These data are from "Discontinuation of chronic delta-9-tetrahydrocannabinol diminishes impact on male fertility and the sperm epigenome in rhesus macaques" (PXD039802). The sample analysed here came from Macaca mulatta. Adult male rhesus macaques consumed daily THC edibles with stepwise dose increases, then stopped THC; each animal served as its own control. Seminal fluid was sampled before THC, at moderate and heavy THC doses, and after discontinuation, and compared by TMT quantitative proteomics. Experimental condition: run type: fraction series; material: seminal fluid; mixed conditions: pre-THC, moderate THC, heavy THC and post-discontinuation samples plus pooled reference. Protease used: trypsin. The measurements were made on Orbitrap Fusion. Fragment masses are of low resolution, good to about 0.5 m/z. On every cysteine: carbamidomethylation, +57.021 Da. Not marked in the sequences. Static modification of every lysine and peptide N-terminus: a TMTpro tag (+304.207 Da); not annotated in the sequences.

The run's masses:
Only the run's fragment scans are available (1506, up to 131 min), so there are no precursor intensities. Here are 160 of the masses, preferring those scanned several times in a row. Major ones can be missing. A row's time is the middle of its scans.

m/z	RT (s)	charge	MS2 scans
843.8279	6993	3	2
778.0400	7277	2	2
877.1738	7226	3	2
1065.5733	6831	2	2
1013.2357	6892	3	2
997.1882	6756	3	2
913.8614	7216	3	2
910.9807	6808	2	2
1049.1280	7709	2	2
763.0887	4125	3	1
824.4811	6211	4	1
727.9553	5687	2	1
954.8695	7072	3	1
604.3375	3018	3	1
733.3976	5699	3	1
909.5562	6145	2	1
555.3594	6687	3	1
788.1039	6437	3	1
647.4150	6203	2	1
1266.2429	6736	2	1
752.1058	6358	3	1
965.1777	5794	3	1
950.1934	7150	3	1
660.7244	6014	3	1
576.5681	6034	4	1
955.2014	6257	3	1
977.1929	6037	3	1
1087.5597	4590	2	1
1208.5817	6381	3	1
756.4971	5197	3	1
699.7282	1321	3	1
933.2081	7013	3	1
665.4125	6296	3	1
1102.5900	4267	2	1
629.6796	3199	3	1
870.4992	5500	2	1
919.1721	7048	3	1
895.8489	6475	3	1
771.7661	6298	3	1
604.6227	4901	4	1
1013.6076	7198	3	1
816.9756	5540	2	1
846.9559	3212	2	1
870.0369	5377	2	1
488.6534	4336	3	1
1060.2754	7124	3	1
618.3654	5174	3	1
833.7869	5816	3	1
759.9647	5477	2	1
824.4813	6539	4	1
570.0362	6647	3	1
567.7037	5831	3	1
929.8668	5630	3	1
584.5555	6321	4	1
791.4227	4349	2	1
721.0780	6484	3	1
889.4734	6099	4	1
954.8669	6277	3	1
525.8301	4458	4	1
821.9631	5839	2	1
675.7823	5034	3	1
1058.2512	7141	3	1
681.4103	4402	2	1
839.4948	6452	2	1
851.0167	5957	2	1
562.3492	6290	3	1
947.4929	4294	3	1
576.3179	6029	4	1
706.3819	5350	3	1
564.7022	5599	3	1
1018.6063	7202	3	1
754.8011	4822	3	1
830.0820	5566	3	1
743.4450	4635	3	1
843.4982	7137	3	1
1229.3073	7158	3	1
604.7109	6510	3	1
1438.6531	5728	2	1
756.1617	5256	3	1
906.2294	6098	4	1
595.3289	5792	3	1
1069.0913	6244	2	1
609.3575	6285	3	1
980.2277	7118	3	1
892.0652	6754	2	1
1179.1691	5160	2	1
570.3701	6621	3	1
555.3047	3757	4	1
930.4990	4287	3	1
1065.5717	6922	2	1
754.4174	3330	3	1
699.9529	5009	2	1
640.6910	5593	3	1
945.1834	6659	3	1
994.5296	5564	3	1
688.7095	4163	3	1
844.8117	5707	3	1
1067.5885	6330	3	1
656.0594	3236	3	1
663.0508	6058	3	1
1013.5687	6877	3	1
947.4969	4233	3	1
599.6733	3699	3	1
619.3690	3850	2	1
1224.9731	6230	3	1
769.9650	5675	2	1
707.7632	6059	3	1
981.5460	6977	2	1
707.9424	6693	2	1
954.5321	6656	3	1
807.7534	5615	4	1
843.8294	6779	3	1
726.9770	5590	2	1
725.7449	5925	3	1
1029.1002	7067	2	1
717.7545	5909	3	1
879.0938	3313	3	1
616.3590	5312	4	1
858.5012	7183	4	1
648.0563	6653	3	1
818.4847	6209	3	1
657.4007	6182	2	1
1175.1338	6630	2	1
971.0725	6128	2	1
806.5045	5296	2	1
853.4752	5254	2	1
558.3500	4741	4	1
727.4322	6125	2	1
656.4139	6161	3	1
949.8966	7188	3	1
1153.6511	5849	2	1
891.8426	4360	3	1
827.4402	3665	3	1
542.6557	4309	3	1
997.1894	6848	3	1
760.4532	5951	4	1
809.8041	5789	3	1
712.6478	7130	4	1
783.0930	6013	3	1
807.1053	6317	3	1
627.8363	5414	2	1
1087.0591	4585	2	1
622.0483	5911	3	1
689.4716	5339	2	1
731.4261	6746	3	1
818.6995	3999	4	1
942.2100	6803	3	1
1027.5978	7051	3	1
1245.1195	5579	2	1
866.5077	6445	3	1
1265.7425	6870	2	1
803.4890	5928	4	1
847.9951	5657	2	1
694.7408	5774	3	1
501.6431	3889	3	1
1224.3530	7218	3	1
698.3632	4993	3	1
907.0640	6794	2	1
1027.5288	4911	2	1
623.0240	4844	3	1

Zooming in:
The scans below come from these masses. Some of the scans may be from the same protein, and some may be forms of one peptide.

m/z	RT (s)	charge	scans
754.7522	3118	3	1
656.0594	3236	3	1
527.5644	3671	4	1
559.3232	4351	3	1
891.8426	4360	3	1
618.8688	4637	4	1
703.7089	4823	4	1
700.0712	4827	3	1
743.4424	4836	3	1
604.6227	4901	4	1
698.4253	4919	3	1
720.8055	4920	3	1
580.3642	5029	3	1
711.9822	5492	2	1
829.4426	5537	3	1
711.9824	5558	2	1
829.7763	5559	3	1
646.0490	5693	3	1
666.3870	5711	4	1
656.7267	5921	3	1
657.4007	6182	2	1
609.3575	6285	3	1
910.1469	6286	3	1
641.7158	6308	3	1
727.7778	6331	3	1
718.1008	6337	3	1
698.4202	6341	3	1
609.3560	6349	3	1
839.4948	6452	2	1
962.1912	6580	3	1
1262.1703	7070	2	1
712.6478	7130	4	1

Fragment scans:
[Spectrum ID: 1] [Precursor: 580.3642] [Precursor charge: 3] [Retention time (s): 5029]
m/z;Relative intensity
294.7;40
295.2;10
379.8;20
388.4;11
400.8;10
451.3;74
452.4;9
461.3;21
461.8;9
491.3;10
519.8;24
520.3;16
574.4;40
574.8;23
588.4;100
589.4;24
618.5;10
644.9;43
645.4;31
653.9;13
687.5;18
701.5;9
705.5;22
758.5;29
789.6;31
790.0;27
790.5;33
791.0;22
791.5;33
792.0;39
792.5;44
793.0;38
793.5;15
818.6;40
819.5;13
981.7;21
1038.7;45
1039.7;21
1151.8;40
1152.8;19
ID: SLLSLYGIHK
Assignment confidence: confident, 99%
Assignments:
y2(2+) 294.7
y4(2+) 379.8
b5-H2O(2+) 400.8
y1 451.3
y1+i 452.4
y5(2+) 461.3
b6(2+) 491.3
b7(2+) 519.8
parent-H2O(3+) 574.4
y2 588.4
y2+i 589.4
b3 618.5
b9(2+) 644.9
b4-H2O 687.5
y3 701.5
b4 705.5
y4 758.5
b5 818.6
b5+i 819.5
b6 981.7
b7 1038.7
b7+i 1039.7
b8 1151.8
b8+i 1152.8

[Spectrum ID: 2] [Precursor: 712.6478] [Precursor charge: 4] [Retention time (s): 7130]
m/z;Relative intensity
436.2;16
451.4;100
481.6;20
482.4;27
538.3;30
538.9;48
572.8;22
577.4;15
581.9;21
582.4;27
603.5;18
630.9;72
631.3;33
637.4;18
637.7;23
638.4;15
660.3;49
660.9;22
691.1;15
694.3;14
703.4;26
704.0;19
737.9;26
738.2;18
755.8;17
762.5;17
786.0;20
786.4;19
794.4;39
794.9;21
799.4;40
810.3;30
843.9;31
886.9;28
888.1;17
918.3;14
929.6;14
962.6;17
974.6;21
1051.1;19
ID: ATLVCLISDFYPGAVEVAWK
Assignment confidence: probable, 90%
Assignments:
y1 451.4
y9(2+) 630.9
y2 637.4
y11(2+) 786.0
b11(2+) 794.4
y12(2+) 843.9
y13(2+) 886.9
b6 962.6

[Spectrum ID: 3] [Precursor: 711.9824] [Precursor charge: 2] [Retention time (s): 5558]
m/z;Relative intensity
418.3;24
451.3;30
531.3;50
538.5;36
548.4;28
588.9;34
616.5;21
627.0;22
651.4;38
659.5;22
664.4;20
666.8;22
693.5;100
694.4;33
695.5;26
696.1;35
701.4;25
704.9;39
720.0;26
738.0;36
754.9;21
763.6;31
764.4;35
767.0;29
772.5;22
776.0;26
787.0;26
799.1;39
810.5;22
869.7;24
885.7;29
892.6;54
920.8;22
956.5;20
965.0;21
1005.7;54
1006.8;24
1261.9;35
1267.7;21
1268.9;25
ID: LIQILSK
Assignment confidence: confident, 98%
Assignments:
b1 418.3
y1 451.3
b2 531.3
y2 538.5
y3 651.4
b3 659.5
y4 764.4
b4 772.5
b5 885.7
y5 892.6
y6 1005.7
y6+i 1006.8

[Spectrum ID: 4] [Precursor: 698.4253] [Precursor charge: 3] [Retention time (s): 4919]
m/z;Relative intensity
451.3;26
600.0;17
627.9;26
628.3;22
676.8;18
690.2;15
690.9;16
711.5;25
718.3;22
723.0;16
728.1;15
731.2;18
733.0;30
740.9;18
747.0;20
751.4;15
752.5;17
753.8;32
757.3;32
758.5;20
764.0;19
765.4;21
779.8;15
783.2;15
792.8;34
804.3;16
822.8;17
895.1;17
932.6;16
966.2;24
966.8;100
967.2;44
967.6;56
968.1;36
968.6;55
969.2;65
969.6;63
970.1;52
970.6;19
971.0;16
ID: GKSPFEQFLK
Assignment confidence: probable, 90%
Assignments:
y1 451.3
b6(2+) 627.9
y3 711.5
b8(2+) 765.4

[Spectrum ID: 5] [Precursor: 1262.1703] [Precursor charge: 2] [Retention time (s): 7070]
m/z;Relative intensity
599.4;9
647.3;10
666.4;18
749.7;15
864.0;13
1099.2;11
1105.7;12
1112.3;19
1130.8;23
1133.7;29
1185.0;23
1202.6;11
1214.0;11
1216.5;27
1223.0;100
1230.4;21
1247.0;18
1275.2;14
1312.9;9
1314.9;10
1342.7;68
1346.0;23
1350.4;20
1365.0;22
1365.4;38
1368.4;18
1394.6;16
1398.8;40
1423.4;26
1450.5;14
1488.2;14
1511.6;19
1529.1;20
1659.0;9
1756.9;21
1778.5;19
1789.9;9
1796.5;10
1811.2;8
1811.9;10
ID: FFNANQWADIFQASGAK
Assignment confidence: probable, 90%
Assignments:
b2 599.4
y4 666.4
y11(2+) 749.7
b9 1398.8
b10 1511.6
b11 1659.0

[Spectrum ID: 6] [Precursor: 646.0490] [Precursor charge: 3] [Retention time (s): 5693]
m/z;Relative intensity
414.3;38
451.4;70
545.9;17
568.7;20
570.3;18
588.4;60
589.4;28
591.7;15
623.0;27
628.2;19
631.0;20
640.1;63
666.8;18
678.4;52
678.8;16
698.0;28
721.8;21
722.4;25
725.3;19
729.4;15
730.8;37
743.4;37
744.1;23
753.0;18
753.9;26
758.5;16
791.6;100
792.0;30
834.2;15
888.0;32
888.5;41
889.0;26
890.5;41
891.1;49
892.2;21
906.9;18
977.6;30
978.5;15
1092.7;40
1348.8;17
ID: LFLLWDQQHK
Assignment confidence: confident, 99%
Assignments:
y1 451.4
y2-H2O 570.3
y2 588.4
y2+i 589.4
parent-H2O(3+) 640.1
b3 678.4
b9(2+) 743.4
b4 791.6
b5 977.6
b5+i 978.5
b6 1092.7
b8 1348.8

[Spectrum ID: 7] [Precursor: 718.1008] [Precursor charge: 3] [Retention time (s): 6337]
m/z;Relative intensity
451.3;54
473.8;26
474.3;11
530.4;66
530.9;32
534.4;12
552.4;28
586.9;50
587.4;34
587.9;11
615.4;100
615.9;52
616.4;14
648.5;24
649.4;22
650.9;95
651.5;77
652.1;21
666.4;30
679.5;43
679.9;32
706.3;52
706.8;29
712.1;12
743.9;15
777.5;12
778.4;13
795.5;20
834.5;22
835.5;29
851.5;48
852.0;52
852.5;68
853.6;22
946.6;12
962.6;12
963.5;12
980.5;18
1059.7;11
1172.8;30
ID: SLLTQVLLGAGENTK
Assignment confidence: confident, 99%
Assignments:
y1 451.3
b6(2+) 473.8
b7(2+) 530.4
y2-H2O 534.4
y2 552.4
b8(2+) 586.9
b9(2+) 615.4
y3-H2O 648.5
b10(2+) 650.9
y3 666.4
b11(2+) 679.5
parent-H2O(3+) 712.1
b12(2+) 743.9
y4-H2O 777.5
y4-NH3 778.4
y4 795.5
y5-H2O 834.5
y5-NH3 835.5
b14(2+) 851.5
y5 852.5
y5+i 853.6
b6 946.6
y7-H2O 962.6
y7-NH3 963.5
y7 980.5
b7 1059.7
b8 1172.8

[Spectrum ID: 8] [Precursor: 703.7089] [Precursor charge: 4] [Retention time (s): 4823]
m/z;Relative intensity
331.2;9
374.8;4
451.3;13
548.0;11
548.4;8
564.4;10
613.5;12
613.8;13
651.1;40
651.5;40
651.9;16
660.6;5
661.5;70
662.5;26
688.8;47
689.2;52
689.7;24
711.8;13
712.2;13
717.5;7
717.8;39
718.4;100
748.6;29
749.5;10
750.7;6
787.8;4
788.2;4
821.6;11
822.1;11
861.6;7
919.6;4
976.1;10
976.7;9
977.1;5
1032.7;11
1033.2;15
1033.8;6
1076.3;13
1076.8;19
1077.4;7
ID: KKEETIPVIISPLK
Assignment confidence: confident, 99%
Assignments:
y3(2+) 331.2
y4(2+) 374.8
y1 451.3
y2 564.4
b8(3+) 613.8
b9(3+) 651.1
y3 661.5
y3+i 662.5
b10(3+) 689.2
b11(3+) 717.8
y4 748.6
y4+i 749.5
b13(3+) 788.2
b6(2+) 821.6
y12(2+) 822.1
y5 861.6
b8(2+) 919.6
b9(2+) 976.1
b10(2+) 1032.7
b11(2+) 1076.3

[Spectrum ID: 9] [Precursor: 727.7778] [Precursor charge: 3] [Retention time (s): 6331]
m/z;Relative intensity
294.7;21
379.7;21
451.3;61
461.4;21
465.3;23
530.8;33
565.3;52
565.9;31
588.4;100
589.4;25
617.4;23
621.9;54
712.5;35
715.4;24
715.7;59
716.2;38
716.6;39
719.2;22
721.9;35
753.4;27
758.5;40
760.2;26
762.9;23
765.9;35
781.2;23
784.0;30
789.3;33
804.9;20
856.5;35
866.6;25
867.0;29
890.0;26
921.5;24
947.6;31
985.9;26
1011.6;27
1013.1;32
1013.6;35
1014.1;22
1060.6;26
Relative to scan 1, the neutral mass is about 442.24 Da heavier. Shared peaks include that scan's y1, y2, y2(2+), y4, y4(2+) and y5(2+). Moved by the same mass, divided by the ion's charge: scan 1's b3 to 1060.6 (b7 here), b6(2+) to 712.5 (b10(2+) here).
ID: LSELSLLSLYGIHK
Assignment confidence: probable, 85%
Assignments:
y2(2+) 294.7
y4(2+) 379.7
y1 451.3
y5(2+) 461.4
b7(2+) 530.8
b8-H2O(2+) 565.3
y2 588.4
y2+i 589.4
b9-H2O(2+) 621.9
b10(2+) 712.5
parent-H2O(3+) 721.9
y4 758.5
y5 921.5
b6 947.6
b7 1060.6

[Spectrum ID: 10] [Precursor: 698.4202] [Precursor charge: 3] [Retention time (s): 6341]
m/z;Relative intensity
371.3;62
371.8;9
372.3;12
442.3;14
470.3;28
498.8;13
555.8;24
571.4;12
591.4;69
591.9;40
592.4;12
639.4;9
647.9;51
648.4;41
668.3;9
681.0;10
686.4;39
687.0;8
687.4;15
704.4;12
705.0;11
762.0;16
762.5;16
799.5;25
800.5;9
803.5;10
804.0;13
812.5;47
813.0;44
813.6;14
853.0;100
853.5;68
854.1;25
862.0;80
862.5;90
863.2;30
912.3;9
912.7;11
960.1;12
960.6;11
ID: HAGTVLLNALLDTVPVR
Assignment confidence: confident, 99%
Assignments:
y3 371.3
b1 442.3
y4 470.3
b7(2+) 498.8
b8(2+) 555.8
y5 571.4
b9(2+) 591.4
b10(2+) 647.9
y6 686.4
b11(2+) 704.4
b12(2+) 762.0
y7 799.5
y7+i 800.5
b13-H2O(2+) 803.5
b13(2+) 812.5
b14-H2O(2+) 853.0
b14(2+) 862.0
y8 912.7
b16(2+) 960.1

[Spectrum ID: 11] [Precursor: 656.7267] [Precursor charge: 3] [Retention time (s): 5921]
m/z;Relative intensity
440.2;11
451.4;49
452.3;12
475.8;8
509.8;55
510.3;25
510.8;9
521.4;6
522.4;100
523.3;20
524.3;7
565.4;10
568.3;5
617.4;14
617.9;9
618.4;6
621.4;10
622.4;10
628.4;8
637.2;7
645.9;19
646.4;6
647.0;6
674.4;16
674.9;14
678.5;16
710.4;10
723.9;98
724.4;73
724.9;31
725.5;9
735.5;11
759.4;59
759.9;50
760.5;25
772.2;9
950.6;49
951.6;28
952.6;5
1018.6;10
ID: AFVSLGAPWGGVAK
Assignment confidence: confident, 99%
Assignments:
b6(2+) 440.2
y1 451.4
y1+i 452.3
b7(2+) 475.8
y7(2+) 509.8
y2 522.4
b9(2+) 617.4
y3 621.4
b10(2+) 645.9
y4 678.5
y5 735.5
b13(2+) 759.4
b7 950.6
b7+i 951.6
y7 1018.6

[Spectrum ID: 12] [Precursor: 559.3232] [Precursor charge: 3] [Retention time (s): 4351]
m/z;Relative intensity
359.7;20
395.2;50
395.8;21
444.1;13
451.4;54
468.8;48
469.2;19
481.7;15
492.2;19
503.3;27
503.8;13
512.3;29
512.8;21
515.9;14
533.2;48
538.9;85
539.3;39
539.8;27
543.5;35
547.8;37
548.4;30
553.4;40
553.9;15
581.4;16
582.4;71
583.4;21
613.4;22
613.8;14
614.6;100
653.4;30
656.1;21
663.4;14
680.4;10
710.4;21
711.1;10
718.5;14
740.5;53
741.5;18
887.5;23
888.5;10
ID: LYHAFSAMK
Assignment confidence: confident, 99%
Assignments:
b3(2+) 359.7
b4(2+) 395.2
y1 451.4
b5(2+) 468.8
b6-H2O(2+) 503.3
b6(2+) 512.3
b7-H2O(2+) 538.9
b7(2+) 547.8
b2 581.4
y2 582.4
y2+i 583.4
b8(2+) 613.4
y3 653.4
b3 718.5
y4 740.5
y4+i 741.5
y5 887.5
y5+i 888.5

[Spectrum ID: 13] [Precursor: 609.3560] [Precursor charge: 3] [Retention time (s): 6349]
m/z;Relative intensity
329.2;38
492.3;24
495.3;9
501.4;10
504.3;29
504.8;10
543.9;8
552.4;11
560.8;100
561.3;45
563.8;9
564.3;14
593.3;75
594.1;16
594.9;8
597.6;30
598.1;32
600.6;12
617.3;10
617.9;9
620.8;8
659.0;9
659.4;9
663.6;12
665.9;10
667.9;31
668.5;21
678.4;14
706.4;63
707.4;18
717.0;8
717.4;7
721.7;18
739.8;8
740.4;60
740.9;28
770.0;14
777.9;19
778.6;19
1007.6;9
ID: FLLTNNLLTYGPR
Assignment confidence: confident, 99%
Assignments:
y3 329.2
y4 492.3
b6-H2O(2+) 495.3
b6(2+) 504.3
b7(2+) 560.8
y5 593.3
y5+i 594.1
b8(2+) 617.3
b9-H2O(2+) 659.0
b9(2+) 667.9
b3 678.4
y6 706.4
y6+i 707.4
b10-H2O(2+) 740.4
b11(2+) 777.9
b6 1007.6

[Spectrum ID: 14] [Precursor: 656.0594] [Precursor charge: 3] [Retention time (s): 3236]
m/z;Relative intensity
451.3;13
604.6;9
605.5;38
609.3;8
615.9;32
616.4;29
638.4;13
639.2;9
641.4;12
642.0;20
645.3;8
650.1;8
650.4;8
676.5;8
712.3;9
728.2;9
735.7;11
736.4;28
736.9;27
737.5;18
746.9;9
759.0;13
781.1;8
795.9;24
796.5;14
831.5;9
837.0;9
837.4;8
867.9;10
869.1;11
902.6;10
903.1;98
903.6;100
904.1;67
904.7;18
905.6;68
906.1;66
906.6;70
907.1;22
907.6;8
ID: ATQMPSYKK
Assignment confidence: probable, 95%
Assignments:
y1 451.3
b3 605.5
y5(2+) 615.9
parent-H2O(3+) 650.4
b4 736.4
y8(2+) 795.9

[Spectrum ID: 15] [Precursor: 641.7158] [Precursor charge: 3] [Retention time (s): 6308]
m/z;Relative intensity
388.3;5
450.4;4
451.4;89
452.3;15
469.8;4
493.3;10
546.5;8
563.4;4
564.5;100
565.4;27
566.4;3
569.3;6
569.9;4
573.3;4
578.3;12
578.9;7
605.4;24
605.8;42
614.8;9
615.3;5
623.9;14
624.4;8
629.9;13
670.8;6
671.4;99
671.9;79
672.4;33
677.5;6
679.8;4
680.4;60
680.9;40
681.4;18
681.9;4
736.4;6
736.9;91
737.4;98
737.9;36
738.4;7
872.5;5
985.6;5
ID: YYLQICTLLK
Assignment confidence: confident, 99%
Assignments:
y1 451.4
y1+i 452.3
y5(2+) 469.8
b5(2+) 493.3
y2-H2O 546.5
y2 564.5
y2+i 565.4
b6(2+) 573.3
b7-H2O(2+) 614.8
b7(2+) 623.9
b8-H2O(2+) 671.4
y3 677.5
b8(2+) 680.4
b9(2+) 737.4
b4 872.5
b5 985.6

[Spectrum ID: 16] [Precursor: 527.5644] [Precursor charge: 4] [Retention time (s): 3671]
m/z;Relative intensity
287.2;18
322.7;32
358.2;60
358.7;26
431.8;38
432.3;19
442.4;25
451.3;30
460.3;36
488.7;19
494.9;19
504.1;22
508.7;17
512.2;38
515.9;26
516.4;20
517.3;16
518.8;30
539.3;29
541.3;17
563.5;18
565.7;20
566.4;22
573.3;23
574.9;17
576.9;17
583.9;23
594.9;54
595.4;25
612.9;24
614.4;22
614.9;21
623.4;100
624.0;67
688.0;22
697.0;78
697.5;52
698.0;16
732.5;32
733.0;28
ID: MHAAFGGTFKK
Assignment confidence: confident, 99%
Assignments:
b2(2+) 287.2
b3(2+) 322.7
b4(2+) 358.2
b5(2+) 431.8
y1 451.3
b6(2+) 460.3
b7(2+) or y8(3+) 488.7
b8(2+) 539.3
b2 573.3
y5(2+) 594.9
b9(2+) 612.9
y6(2+) 623.4
y7(2+) 697.0
y8(2+) 732.5

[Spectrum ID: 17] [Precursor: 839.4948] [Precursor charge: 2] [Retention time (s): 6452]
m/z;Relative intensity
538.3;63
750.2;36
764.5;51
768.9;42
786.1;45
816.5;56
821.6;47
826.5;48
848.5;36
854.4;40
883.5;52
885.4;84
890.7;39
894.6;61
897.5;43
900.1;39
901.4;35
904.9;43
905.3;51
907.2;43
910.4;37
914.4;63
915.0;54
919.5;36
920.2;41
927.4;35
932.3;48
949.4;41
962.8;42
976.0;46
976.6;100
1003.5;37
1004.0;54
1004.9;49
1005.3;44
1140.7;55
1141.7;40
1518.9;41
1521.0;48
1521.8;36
ID: YSLMDLLSK
Assignment confidence: likely, 75%
Assignments:
y2 538.3
y4 764.5
b5 914.4
b7 1140.7
b7+i 1141.7

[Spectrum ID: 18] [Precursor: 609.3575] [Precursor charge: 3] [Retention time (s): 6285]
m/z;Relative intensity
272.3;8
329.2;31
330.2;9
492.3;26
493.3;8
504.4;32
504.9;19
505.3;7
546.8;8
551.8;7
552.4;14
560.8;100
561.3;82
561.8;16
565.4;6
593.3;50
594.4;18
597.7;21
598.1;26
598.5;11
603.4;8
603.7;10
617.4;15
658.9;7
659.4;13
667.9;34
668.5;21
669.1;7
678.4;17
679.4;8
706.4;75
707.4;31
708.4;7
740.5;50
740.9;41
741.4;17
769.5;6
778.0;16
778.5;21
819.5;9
The same precursor as scan 13. Recurring here: scan 13's b7(2+), b8(2+), b9(2+), b11(2+), y3, y4, y5 and y6.
ID: FLLTNNLLTYGPR
Assignment confidence: confident, 99%
Assignments:
y2 272.3
y3 329.2
y4 492.3
y4+i 493.3
b6(2+) 504.4
b7-H2O(2+) 551.8
b7(2+) 560.8
b2 565.4
y5 593.3
y5+i 594.4
parent-H2O(3+) 603.7
b8(2+) 617.4
b9-H2O(2+) 658.9
b9(2+) 667.9
b3 678.4
b3+i 679.4
y6 706.4
y6+i 707.4
b10-H2O(2+) 740.5
b11(2+) 778.0
y7 819.5

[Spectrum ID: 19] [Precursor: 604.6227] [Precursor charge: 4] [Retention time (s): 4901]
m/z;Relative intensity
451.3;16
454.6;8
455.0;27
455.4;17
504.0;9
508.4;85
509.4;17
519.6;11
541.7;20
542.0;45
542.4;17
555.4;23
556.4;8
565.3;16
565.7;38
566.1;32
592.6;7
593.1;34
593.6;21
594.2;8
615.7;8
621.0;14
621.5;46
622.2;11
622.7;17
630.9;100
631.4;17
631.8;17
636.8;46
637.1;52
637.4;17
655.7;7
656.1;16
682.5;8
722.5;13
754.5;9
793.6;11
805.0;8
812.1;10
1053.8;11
ID: LHPYKDFIATLGK
Assignment confidence: confident, 99%
Assignments:
y1 451.3
y2 508.4
y2+i 509.4
b8(3+) 542.0
b2 555.4
b2+i 556.4
b9(3+) 565.7
y3 621.5
b11(3+) 637.1
b12(3+) 655.7
y4 722.5
y5 793.6
b8(2+) 812.1
y7 1053.8

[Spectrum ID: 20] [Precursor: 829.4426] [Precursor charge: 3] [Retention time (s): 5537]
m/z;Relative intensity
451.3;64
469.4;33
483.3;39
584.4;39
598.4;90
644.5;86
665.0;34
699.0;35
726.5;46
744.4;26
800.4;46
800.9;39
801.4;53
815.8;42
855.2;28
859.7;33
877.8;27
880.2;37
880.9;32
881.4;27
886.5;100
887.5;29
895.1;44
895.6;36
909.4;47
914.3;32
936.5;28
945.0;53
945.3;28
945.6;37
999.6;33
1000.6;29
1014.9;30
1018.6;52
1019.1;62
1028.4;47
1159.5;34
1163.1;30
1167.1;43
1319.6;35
ID: LILPSHMACCLCQFK
Assignment confidence: confident, 99%
Assignments:
y1 451.3
b6(2+) 483.3
b8(2+) 584.4
y2 598.4
b3 644.5
y3 726.5
b10(2+) 744.4
b11(2+) 801.4
b12(2+) 880.9
y4 886.5
y4+i 887.5
b13(2+) 945.0
y5 999.6
b14(2+) 1018.6
y6 1159.5
y7 1319.6

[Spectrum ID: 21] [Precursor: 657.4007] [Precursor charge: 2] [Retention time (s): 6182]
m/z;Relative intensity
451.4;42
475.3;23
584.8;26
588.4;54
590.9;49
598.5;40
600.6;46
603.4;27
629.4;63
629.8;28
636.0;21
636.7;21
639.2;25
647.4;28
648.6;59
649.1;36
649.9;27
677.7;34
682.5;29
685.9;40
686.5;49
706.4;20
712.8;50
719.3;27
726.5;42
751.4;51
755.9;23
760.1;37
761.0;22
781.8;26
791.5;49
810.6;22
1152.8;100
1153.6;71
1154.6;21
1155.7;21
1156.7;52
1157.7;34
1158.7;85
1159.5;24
ID: GLLYQLFR
Assignment confidence: probable, 85%
Assignments:
b2 475.3
b3 588.4
parent-H2O(2+) 648.6
y5 726.5
b4 751.4

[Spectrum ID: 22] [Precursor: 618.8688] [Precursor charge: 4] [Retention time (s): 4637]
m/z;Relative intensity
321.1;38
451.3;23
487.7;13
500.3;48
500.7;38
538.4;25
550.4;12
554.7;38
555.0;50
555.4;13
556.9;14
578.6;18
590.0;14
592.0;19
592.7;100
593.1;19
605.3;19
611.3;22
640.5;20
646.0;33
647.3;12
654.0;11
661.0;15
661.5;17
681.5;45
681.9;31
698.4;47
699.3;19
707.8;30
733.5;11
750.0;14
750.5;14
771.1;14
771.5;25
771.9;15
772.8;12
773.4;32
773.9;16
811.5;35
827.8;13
ID: LDKPTVVHYLCSK
Assignment confidence: confident, 99%
Assignments:
y1 451.3
b8(3+) 500.7
y2 538.4
b9(3+) 555.0
b10(3+) 592.7
b11(3+) 646.0
b7(2+) 681.5
y3 698.4
y3+i 699.3
b8(2+) 750.0
y4 811.5

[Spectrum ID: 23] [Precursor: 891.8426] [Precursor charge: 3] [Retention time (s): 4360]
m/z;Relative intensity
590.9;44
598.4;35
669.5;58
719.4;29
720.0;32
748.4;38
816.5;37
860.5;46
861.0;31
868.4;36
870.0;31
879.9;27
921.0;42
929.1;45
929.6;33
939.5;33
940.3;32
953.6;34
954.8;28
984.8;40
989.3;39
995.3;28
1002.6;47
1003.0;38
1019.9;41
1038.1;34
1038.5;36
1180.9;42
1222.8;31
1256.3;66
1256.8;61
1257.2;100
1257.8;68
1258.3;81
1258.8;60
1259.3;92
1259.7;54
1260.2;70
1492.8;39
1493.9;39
ID: CGLIKPCPANHFAFK isolated at M+1
Assignment confidence: confident, 99%
Assignments:
b5(2+) 590.9
y2 598.4
y3 669.5
b7(2+) 719.4
b4 748.4
y4 816.5
b10(2+) 860.5
b11(2+) 929.1
y5 953.6
b12(2+) 1002.6
y12(2+) 1019.9
b13(2+) 1038.5
b5 1180.9
y10 1492.8
y10+i 1493.9

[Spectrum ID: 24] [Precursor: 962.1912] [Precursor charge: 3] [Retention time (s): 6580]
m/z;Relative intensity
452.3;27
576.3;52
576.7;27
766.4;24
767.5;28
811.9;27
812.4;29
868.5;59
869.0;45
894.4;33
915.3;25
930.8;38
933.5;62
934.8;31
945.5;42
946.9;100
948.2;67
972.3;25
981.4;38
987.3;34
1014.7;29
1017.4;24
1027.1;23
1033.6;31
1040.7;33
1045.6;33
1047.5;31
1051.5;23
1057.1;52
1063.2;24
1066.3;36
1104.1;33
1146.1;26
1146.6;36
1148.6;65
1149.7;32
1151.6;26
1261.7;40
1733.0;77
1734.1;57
ID: GQYIHFTPNFLLTNNLLTYGPR isolated at M+1
Assignment confidence: probable, 85%
Assignments:
b5(2+) 452.3
b7(2+) 576.7
b4 766.4
b11(2+) 811.9
b12(2+) 868.5
y8 933.5
y9 1047.5
b17(2+) 1146.1
y10 1148.6
y10+i 1149.7
b7 1151.6
y11 or y21(2+) 1261.7
y15 1733.0
y15+i 1734.1

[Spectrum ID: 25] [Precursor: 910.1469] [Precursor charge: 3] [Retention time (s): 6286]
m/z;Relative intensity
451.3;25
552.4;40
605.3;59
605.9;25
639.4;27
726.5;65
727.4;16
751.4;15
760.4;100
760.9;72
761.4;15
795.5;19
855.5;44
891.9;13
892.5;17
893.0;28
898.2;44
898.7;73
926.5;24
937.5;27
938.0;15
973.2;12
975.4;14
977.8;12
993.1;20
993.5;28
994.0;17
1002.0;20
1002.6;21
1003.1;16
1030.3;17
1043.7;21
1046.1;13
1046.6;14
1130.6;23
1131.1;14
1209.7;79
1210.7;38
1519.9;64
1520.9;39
ID: YLTLTFTCNTPWAESSTK
Assignment confidence: confident, 99%
Assignments:
y1 451.3
y2 552.4
y8(2+) 605.3
y3 639.4
y4 726.5
y4+i 727.4
b10-H2O(2+) 751.4
b10(2+) 760.4
b4 795.5
y5 855.5
b12-H2O(2+) 893.0
y6 926.5
b13(2+) 937.5
b14-H2O(2+) 993.1
b14(2+) 1002.0
b6 1043.7
b17-H2O(2+) 1130.6
y8 1209.7
y8+i 1210.7
b10 1519.9
b10+i 1520.9

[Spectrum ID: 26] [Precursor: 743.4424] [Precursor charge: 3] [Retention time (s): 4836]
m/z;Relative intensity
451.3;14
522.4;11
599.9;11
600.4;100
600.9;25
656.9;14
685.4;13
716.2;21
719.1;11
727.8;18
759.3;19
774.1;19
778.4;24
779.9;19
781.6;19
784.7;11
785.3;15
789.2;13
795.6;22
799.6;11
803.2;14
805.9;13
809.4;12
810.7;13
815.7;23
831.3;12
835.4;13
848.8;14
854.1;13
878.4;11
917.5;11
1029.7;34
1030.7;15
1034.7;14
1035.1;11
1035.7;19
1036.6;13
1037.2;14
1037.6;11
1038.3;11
ID: KLFSDLGSSYAK
Assignment confidence: probable, 90%
Assignments:
y1 451.3
y2 522.4
b5(2+) 600.4
b6(2+) 656.9
y3 685.4
b10(2+) 854.1
y7 1029.7
y7+i 1030.7

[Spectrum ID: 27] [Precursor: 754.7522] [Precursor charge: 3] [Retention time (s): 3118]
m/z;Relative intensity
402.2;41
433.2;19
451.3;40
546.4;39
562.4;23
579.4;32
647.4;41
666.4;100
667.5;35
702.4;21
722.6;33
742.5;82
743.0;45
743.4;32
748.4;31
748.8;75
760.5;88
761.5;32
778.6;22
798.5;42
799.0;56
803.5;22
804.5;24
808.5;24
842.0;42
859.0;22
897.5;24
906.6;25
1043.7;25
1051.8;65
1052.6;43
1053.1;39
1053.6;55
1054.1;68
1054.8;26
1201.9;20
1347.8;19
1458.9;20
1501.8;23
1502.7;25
ID: QITIPSQEQEHSQK isolated at M+1
Assignment confidence: probable, 90%
Assignments:
y4(2+) 402.2
b1 433.2
y1 451.3
b2 546.4
y2-NH3 562.4
y2 579.4
b3 647.4
y3 666.4
y3+i 667.5
b4-H2O or y10-H2O(2+) 742.5
parent-H2O(3+) 748.8
b4 760.5
b4+i 761.5
b11(2+) 798.5
y4 803.5
b12(2+) 842.0
b8 1201.9
b10 1458.9
y10 1501.8
y10+i 1502.7

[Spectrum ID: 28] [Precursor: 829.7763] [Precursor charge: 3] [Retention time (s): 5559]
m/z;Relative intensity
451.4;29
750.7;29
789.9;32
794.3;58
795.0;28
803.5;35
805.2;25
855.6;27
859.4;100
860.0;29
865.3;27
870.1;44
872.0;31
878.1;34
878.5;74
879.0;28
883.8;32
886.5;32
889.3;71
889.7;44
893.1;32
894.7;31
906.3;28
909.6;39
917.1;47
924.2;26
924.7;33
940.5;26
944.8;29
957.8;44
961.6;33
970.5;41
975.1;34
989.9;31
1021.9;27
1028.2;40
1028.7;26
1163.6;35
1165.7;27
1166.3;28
ID: LILPSHMACCLCQFK isolated at M+1
Assignment confidence: unlikely, 30%
Could also be: SNWLKSPDADSDQLFR [unlikely, 10%]
Assignments, taking the likeliest candidate:
y1 451.4
y4 886.5
b13(2+) 944.8

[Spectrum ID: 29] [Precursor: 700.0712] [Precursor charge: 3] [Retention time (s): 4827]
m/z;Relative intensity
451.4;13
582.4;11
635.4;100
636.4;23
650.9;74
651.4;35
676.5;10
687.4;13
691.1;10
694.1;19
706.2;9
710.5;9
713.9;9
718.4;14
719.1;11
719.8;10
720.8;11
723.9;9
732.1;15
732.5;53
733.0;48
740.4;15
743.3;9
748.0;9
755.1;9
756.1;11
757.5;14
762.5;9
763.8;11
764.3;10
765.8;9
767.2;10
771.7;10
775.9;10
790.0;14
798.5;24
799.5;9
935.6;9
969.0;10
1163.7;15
ID: VNFLASNIHYPSK
Assignment confidence: probable, 90%
Assignments:
y1 451.4
y3 635.4
y3+i 636.4
b9(2+) 650.9
b10(2+) 732.5
y4 798.5
y4+i 799.5
y5 935.6
b8 1163.7

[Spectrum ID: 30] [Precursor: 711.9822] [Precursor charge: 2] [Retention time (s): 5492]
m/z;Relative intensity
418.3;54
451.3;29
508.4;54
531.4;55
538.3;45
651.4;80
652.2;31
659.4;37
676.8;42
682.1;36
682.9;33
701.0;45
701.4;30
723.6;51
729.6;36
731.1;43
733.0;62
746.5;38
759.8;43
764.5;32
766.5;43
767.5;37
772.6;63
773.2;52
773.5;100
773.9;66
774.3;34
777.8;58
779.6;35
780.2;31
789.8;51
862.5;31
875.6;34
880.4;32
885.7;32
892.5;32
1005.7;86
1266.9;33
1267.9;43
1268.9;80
Same precursor as scan 3. The peaks in common include that scan's b4, b5, y1, y2, y3, y4, y5 and y6.
ID: LIQILSK
Assignment confidence: confident, 98%
Assignments:
b1 418.3
y1 451.3
b2 531.4
y2 538.3
y3 651.4
b3 659.4
y4 764.5
b4 772.6
b5 885.7
y5 892.5
y6 1005.7

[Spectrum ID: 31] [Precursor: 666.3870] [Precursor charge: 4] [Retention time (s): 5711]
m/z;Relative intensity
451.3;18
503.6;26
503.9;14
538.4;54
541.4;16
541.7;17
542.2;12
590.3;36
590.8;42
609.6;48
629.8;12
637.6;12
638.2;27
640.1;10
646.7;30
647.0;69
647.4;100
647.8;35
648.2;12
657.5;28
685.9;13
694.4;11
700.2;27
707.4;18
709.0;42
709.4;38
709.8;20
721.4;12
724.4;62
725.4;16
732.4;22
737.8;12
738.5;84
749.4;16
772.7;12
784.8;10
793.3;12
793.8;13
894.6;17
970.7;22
ID: LSGFHDKDLFGIWSK
Assignment confidence: confident, 99%
Assignments:
y1 451.3
y2 538.4
b10(3+) 590.3
b11(3+) 609.6
b12(3+) 647.4
y3-NH3 707.4
b4 709.4
y3 724.4
y3+i 725.4
b14(3+) 738.5
y5 894.6

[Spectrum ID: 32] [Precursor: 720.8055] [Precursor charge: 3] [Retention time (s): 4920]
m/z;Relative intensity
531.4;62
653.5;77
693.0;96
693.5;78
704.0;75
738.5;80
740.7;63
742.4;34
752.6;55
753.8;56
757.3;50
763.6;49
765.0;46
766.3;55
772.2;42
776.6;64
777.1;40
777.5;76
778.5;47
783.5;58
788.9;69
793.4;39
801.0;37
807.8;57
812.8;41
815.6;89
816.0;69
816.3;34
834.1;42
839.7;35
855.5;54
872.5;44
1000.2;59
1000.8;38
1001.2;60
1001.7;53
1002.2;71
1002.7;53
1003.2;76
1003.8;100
ID: IIPNLPKPEVK
Assignment confidence: probable, 95%
Assignments:
b2 531.4
y6(2+) 653.5
b7(2+) 693.0
b4 742.4
y4 776.6
y9(2+) 815.6
b5 or b10(2+) 855.5

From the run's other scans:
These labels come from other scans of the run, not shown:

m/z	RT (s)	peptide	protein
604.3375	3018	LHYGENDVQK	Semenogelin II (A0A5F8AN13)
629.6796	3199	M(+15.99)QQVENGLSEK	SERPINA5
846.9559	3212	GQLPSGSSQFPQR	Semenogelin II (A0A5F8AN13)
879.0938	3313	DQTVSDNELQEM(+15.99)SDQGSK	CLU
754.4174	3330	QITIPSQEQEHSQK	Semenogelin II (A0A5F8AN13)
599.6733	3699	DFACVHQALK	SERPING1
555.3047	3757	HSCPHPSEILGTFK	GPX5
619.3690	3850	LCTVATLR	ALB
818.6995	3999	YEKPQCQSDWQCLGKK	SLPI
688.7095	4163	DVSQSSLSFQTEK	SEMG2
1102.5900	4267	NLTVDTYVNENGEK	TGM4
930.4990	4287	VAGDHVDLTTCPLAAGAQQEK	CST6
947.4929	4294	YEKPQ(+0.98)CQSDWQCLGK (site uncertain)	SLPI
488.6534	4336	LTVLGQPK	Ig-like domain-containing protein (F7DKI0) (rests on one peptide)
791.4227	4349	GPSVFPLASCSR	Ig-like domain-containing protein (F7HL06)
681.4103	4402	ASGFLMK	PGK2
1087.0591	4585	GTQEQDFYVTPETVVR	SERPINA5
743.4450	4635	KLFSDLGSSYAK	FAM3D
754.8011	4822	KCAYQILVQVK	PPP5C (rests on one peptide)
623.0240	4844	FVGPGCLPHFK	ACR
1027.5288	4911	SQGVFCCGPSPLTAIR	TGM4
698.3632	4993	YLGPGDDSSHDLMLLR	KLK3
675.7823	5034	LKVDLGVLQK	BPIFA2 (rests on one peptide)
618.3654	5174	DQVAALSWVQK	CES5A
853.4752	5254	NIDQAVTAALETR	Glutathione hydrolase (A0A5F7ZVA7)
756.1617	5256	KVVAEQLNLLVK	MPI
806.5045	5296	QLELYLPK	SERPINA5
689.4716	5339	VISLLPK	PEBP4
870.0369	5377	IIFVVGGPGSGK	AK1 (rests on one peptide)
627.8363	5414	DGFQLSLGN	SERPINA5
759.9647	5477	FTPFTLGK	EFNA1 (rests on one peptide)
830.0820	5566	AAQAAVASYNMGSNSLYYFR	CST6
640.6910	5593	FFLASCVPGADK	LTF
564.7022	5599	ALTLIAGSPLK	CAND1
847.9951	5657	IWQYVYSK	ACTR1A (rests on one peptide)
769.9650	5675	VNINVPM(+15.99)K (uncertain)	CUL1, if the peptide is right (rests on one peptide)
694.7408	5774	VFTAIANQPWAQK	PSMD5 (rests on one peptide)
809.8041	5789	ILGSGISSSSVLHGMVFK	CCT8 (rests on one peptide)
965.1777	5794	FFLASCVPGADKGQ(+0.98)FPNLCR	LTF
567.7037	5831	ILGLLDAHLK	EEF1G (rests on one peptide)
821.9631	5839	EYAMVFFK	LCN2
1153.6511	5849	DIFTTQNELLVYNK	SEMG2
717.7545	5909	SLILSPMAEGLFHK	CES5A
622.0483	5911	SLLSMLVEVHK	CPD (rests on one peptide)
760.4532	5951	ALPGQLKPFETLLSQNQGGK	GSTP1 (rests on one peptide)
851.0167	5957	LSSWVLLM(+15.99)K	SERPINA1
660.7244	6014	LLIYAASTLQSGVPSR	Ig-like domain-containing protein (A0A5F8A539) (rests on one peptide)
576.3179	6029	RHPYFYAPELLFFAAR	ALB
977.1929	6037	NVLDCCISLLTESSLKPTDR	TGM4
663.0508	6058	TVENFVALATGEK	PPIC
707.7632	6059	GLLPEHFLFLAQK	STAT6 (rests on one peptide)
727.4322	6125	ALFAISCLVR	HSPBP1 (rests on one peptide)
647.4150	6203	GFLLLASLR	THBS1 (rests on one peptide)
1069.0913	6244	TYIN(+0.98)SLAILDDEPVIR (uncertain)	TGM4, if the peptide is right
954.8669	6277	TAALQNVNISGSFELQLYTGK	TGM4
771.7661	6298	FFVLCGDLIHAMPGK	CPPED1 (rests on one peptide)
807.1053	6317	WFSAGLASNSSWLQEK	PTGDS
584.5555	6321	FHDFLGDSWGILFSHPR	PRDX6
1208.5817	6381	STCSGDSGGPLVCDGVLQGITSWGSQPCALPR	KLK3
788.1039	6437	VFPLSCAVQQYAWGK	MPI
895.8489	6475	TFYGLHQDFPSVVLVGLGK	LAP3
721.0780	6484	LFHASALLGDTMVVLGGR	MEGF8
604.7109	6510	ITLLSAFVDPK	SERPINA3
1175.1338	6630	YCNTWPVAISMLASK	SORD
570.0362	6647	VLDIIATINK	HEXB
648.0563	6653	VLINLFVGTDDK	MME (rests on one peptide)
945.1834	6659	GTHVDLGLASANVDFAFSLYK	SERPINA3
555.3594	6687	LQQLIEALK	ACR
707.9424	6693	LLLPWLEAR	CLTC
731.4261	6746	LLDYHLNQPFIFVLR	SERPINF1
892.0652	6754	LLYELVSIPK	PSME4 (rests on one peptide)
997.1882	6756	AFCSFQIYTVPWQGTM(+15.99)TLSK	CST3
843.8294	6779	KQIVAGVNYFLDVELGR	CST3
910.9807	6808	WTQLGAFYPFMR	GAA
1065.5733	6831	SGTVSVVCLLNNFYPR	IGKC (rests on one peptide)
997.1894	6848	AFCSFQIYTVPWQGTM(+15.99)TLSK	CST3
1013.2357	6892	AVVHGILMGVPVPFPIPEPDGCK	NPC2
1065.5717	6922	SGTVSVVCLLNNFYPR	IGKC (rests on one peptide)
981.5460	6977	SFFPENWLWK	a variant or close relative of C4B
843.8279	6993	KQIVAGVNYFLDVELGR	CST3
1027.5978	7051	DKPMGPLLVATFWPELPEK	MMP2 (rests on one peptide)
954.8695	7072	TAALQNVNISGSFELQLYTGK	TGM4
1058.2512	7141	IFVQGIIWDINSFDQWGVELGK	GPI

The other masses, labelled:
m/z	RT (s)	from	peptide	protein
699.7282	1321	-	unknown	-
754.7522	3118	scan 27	QITIPSQEQEHSQK isolated at M+1	Semenogelin II (A0A5F8AN13)
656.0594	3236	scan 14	ATQMPSYKK	ACP3
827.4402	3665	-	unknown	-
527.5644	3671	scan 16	MHAAFGGTFKK	PLTP
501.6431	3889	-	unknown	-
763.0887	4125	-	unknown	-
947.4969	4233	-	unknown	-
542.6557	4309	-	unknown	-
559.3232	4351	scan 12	LYHAFSAMK	SERPING1
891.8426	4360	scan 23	CGLIKPCPANHFAFK isolated at M+1	FAM3D
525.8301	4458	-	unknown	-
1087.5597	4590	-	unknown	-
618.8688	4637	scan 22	LDKPTVVHYLCSK	PLA2G15
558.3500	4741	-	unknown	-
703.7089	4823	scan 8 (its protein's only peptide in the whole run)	KKEETIPVIISPLK	Interleukin-1 receptor type 2 (A0A8J8XTE9) (rests on one peptide)
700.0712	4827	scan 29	VNFLASNIHYPSK	Pantetheinase (G7MQC4)
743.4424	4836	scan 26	KLFSDLGSSYAK	FAM3D
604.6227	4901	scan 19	LHPYKDFIATLGK	ACP3
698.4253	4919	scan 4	GKSPFEQFLK	FAM3D
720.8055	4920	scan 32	IIPNLPKPEVK	VWFA domain-containing protein (F6Q2F7)
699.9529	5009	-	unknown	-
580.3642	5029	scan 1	SLLSLYGIHK	ACP3
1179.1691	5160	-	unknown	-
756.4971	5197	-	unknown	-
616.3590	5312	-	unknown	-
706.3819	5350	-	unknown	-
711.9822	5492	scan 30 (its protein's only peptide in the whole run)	LIQILSK	ZPBP (rests on one peptide)
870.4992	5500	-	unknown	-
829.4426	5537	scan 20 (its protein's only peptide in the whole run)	LILPSHMACCLCQFK	LRRC37A/B like protein 1 C-terminal domain-containing protein (A0A5F8A484) (rests on one peptide)
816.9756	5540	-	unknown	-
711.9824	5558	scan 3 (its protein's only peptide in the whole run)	LIQILSK	ZPBP (rests on one peptide)
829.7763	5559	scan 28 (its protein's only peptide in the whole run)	LILPSHMACCLCQFK isolated at M+1 (only a guess)	LRRC37A/B like protein 1 C-terminal domain-containing protein (A0A5F8A484), if the peptide is right (rests on one peptide)
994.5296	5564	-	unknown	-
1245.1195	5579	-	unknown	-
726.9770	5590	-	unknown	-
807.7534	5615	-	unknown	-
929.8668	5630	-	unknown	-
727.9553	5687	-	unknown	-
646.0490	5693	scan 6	LFLLWDQQHK	SERPING1
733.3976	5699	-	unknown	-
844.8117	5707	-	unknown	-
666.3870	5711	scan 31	LSGFHDKDLFGIWSK	ACP3
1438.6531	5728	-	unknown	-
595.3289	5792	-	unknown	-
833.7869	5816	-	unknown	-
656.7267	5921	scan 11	AFVSLGAPWGGVAK	PLA2G15
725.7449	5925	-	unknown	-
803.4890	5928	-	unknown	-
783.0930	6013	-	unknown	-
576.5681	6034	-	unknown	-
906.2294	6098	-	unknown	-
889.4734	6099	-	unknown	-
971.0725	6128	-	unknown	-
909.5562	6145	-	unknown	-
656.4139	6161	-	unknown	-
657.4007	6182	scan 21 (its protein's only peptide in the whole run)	GLLYQLFR	ERVMER34-1 (rests on one peptide)
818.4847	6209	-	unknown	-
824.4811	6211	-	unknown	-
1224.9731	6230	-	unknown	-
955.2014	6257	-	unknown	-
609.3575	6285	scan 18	FLLTNNLLTYGPR	VWFA domain-containing protein (F6Q2F7)
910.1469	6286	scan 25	YLTLTFTCNTPWAESSTK	DPEP3
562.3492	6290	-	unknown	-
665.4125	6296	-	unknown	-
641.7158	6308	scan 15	YYLQICTLLK	Pantetheinase (G7MQC4)
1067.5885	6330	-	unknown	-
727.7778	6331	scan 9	LSELSLLSLYGIHK	ACP3
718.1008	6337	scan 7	SLLTQVLLGAGENTK	SERPING1
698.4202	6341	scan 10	HAGTVLLNALLDTVPVR	PLTP
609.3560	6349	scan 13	FLLTNNLLTYGPR	VWFA domain-containing protein (F6Q2F7)
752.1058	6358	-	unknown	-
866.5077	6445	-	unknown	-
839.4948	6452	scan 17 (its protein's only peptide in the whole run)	YSLMDLLSK (uncertain)	MYO3A, if the peptide is right (rests on one peptide)
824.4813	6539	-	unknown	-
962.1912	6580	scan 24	GQYIHFTPNFLLTNNLLTYGPR isolated at M+1	VWFA domain-containing protein (F6Q2F7)
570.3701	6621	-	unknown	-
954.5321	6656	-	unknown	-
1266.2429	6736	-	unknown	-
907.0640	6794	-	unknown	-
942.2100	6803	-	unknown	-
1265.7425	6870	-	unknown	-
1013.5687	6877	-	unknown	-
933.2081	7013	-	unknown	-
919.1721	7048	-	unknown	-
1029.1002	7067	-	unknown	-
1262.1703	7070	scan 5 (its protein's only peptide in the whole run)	FFNANQWADIFQASGAK	Alpha-L-fucosidase (G7MQ76) (rests on one peptide)
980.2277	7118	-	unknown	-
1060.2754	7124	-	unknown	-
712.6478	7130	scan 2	ATLVCLISDFYPGAVEVAWK	Ig-like domain-containing protein (F7GMK4)
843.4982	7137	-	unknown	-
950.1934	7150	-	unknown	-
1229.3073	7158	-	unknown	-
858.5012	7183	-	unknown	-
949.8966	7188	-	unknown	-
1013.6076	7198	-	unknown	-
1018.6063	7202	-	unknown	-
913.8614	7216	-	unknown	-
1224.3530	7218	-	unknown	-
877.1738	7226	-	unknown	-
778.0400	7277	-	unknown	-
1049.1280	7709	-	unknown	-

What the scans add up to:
- Scans 1, 9, 14, 19 and 31: 5 peptides of acid phosphatase (ACP3, F7FVP6). These scans cover residues 181-208, 238-251 and 274-282 of its 418 residues.
- Scans 4, 23 and 26: 3 peptides of FAM3 metabolism regulating signaling molecule D (FAM3D, A0A5F7ZB60). These scans cover residues 59-73, 164-175 and 193-202 of its 228 residues.
- Scans 6, 7 and 12: 3 peptides of Plasma protease C1 inhibitor (SERPING1, F7F4G6). These scans cover residues 280-288, 303-317 and 605-614 of its 627 residues.
- Scans 10 and 16: 2 peptides of Phospholipid transfer protein (PLTP, F6RAY8). These scans cover residues 173-183 and 210-226 of its 516 residues.
- Scans 11 and 22: 2 peptides of Lysosomal phospholipase A and acyltransferase (PLA2G15, A0A1D5RAG6). These scans cover residues 55-67 and 222-235 of its 412 residues.
- Scans 13, 18, 24 and 32: 3 peptides of VWFA domain-containing protein (LOC715292, F6Q2F7). These scans cover residues 169-190 and 754-764 of its 944 residues.
- Scans 15 and 29: 2 peptides of Pantetheinase (EGK_15340, G7MQC4). These scans cover residues 260-272 and 393-402 of its 513 residues.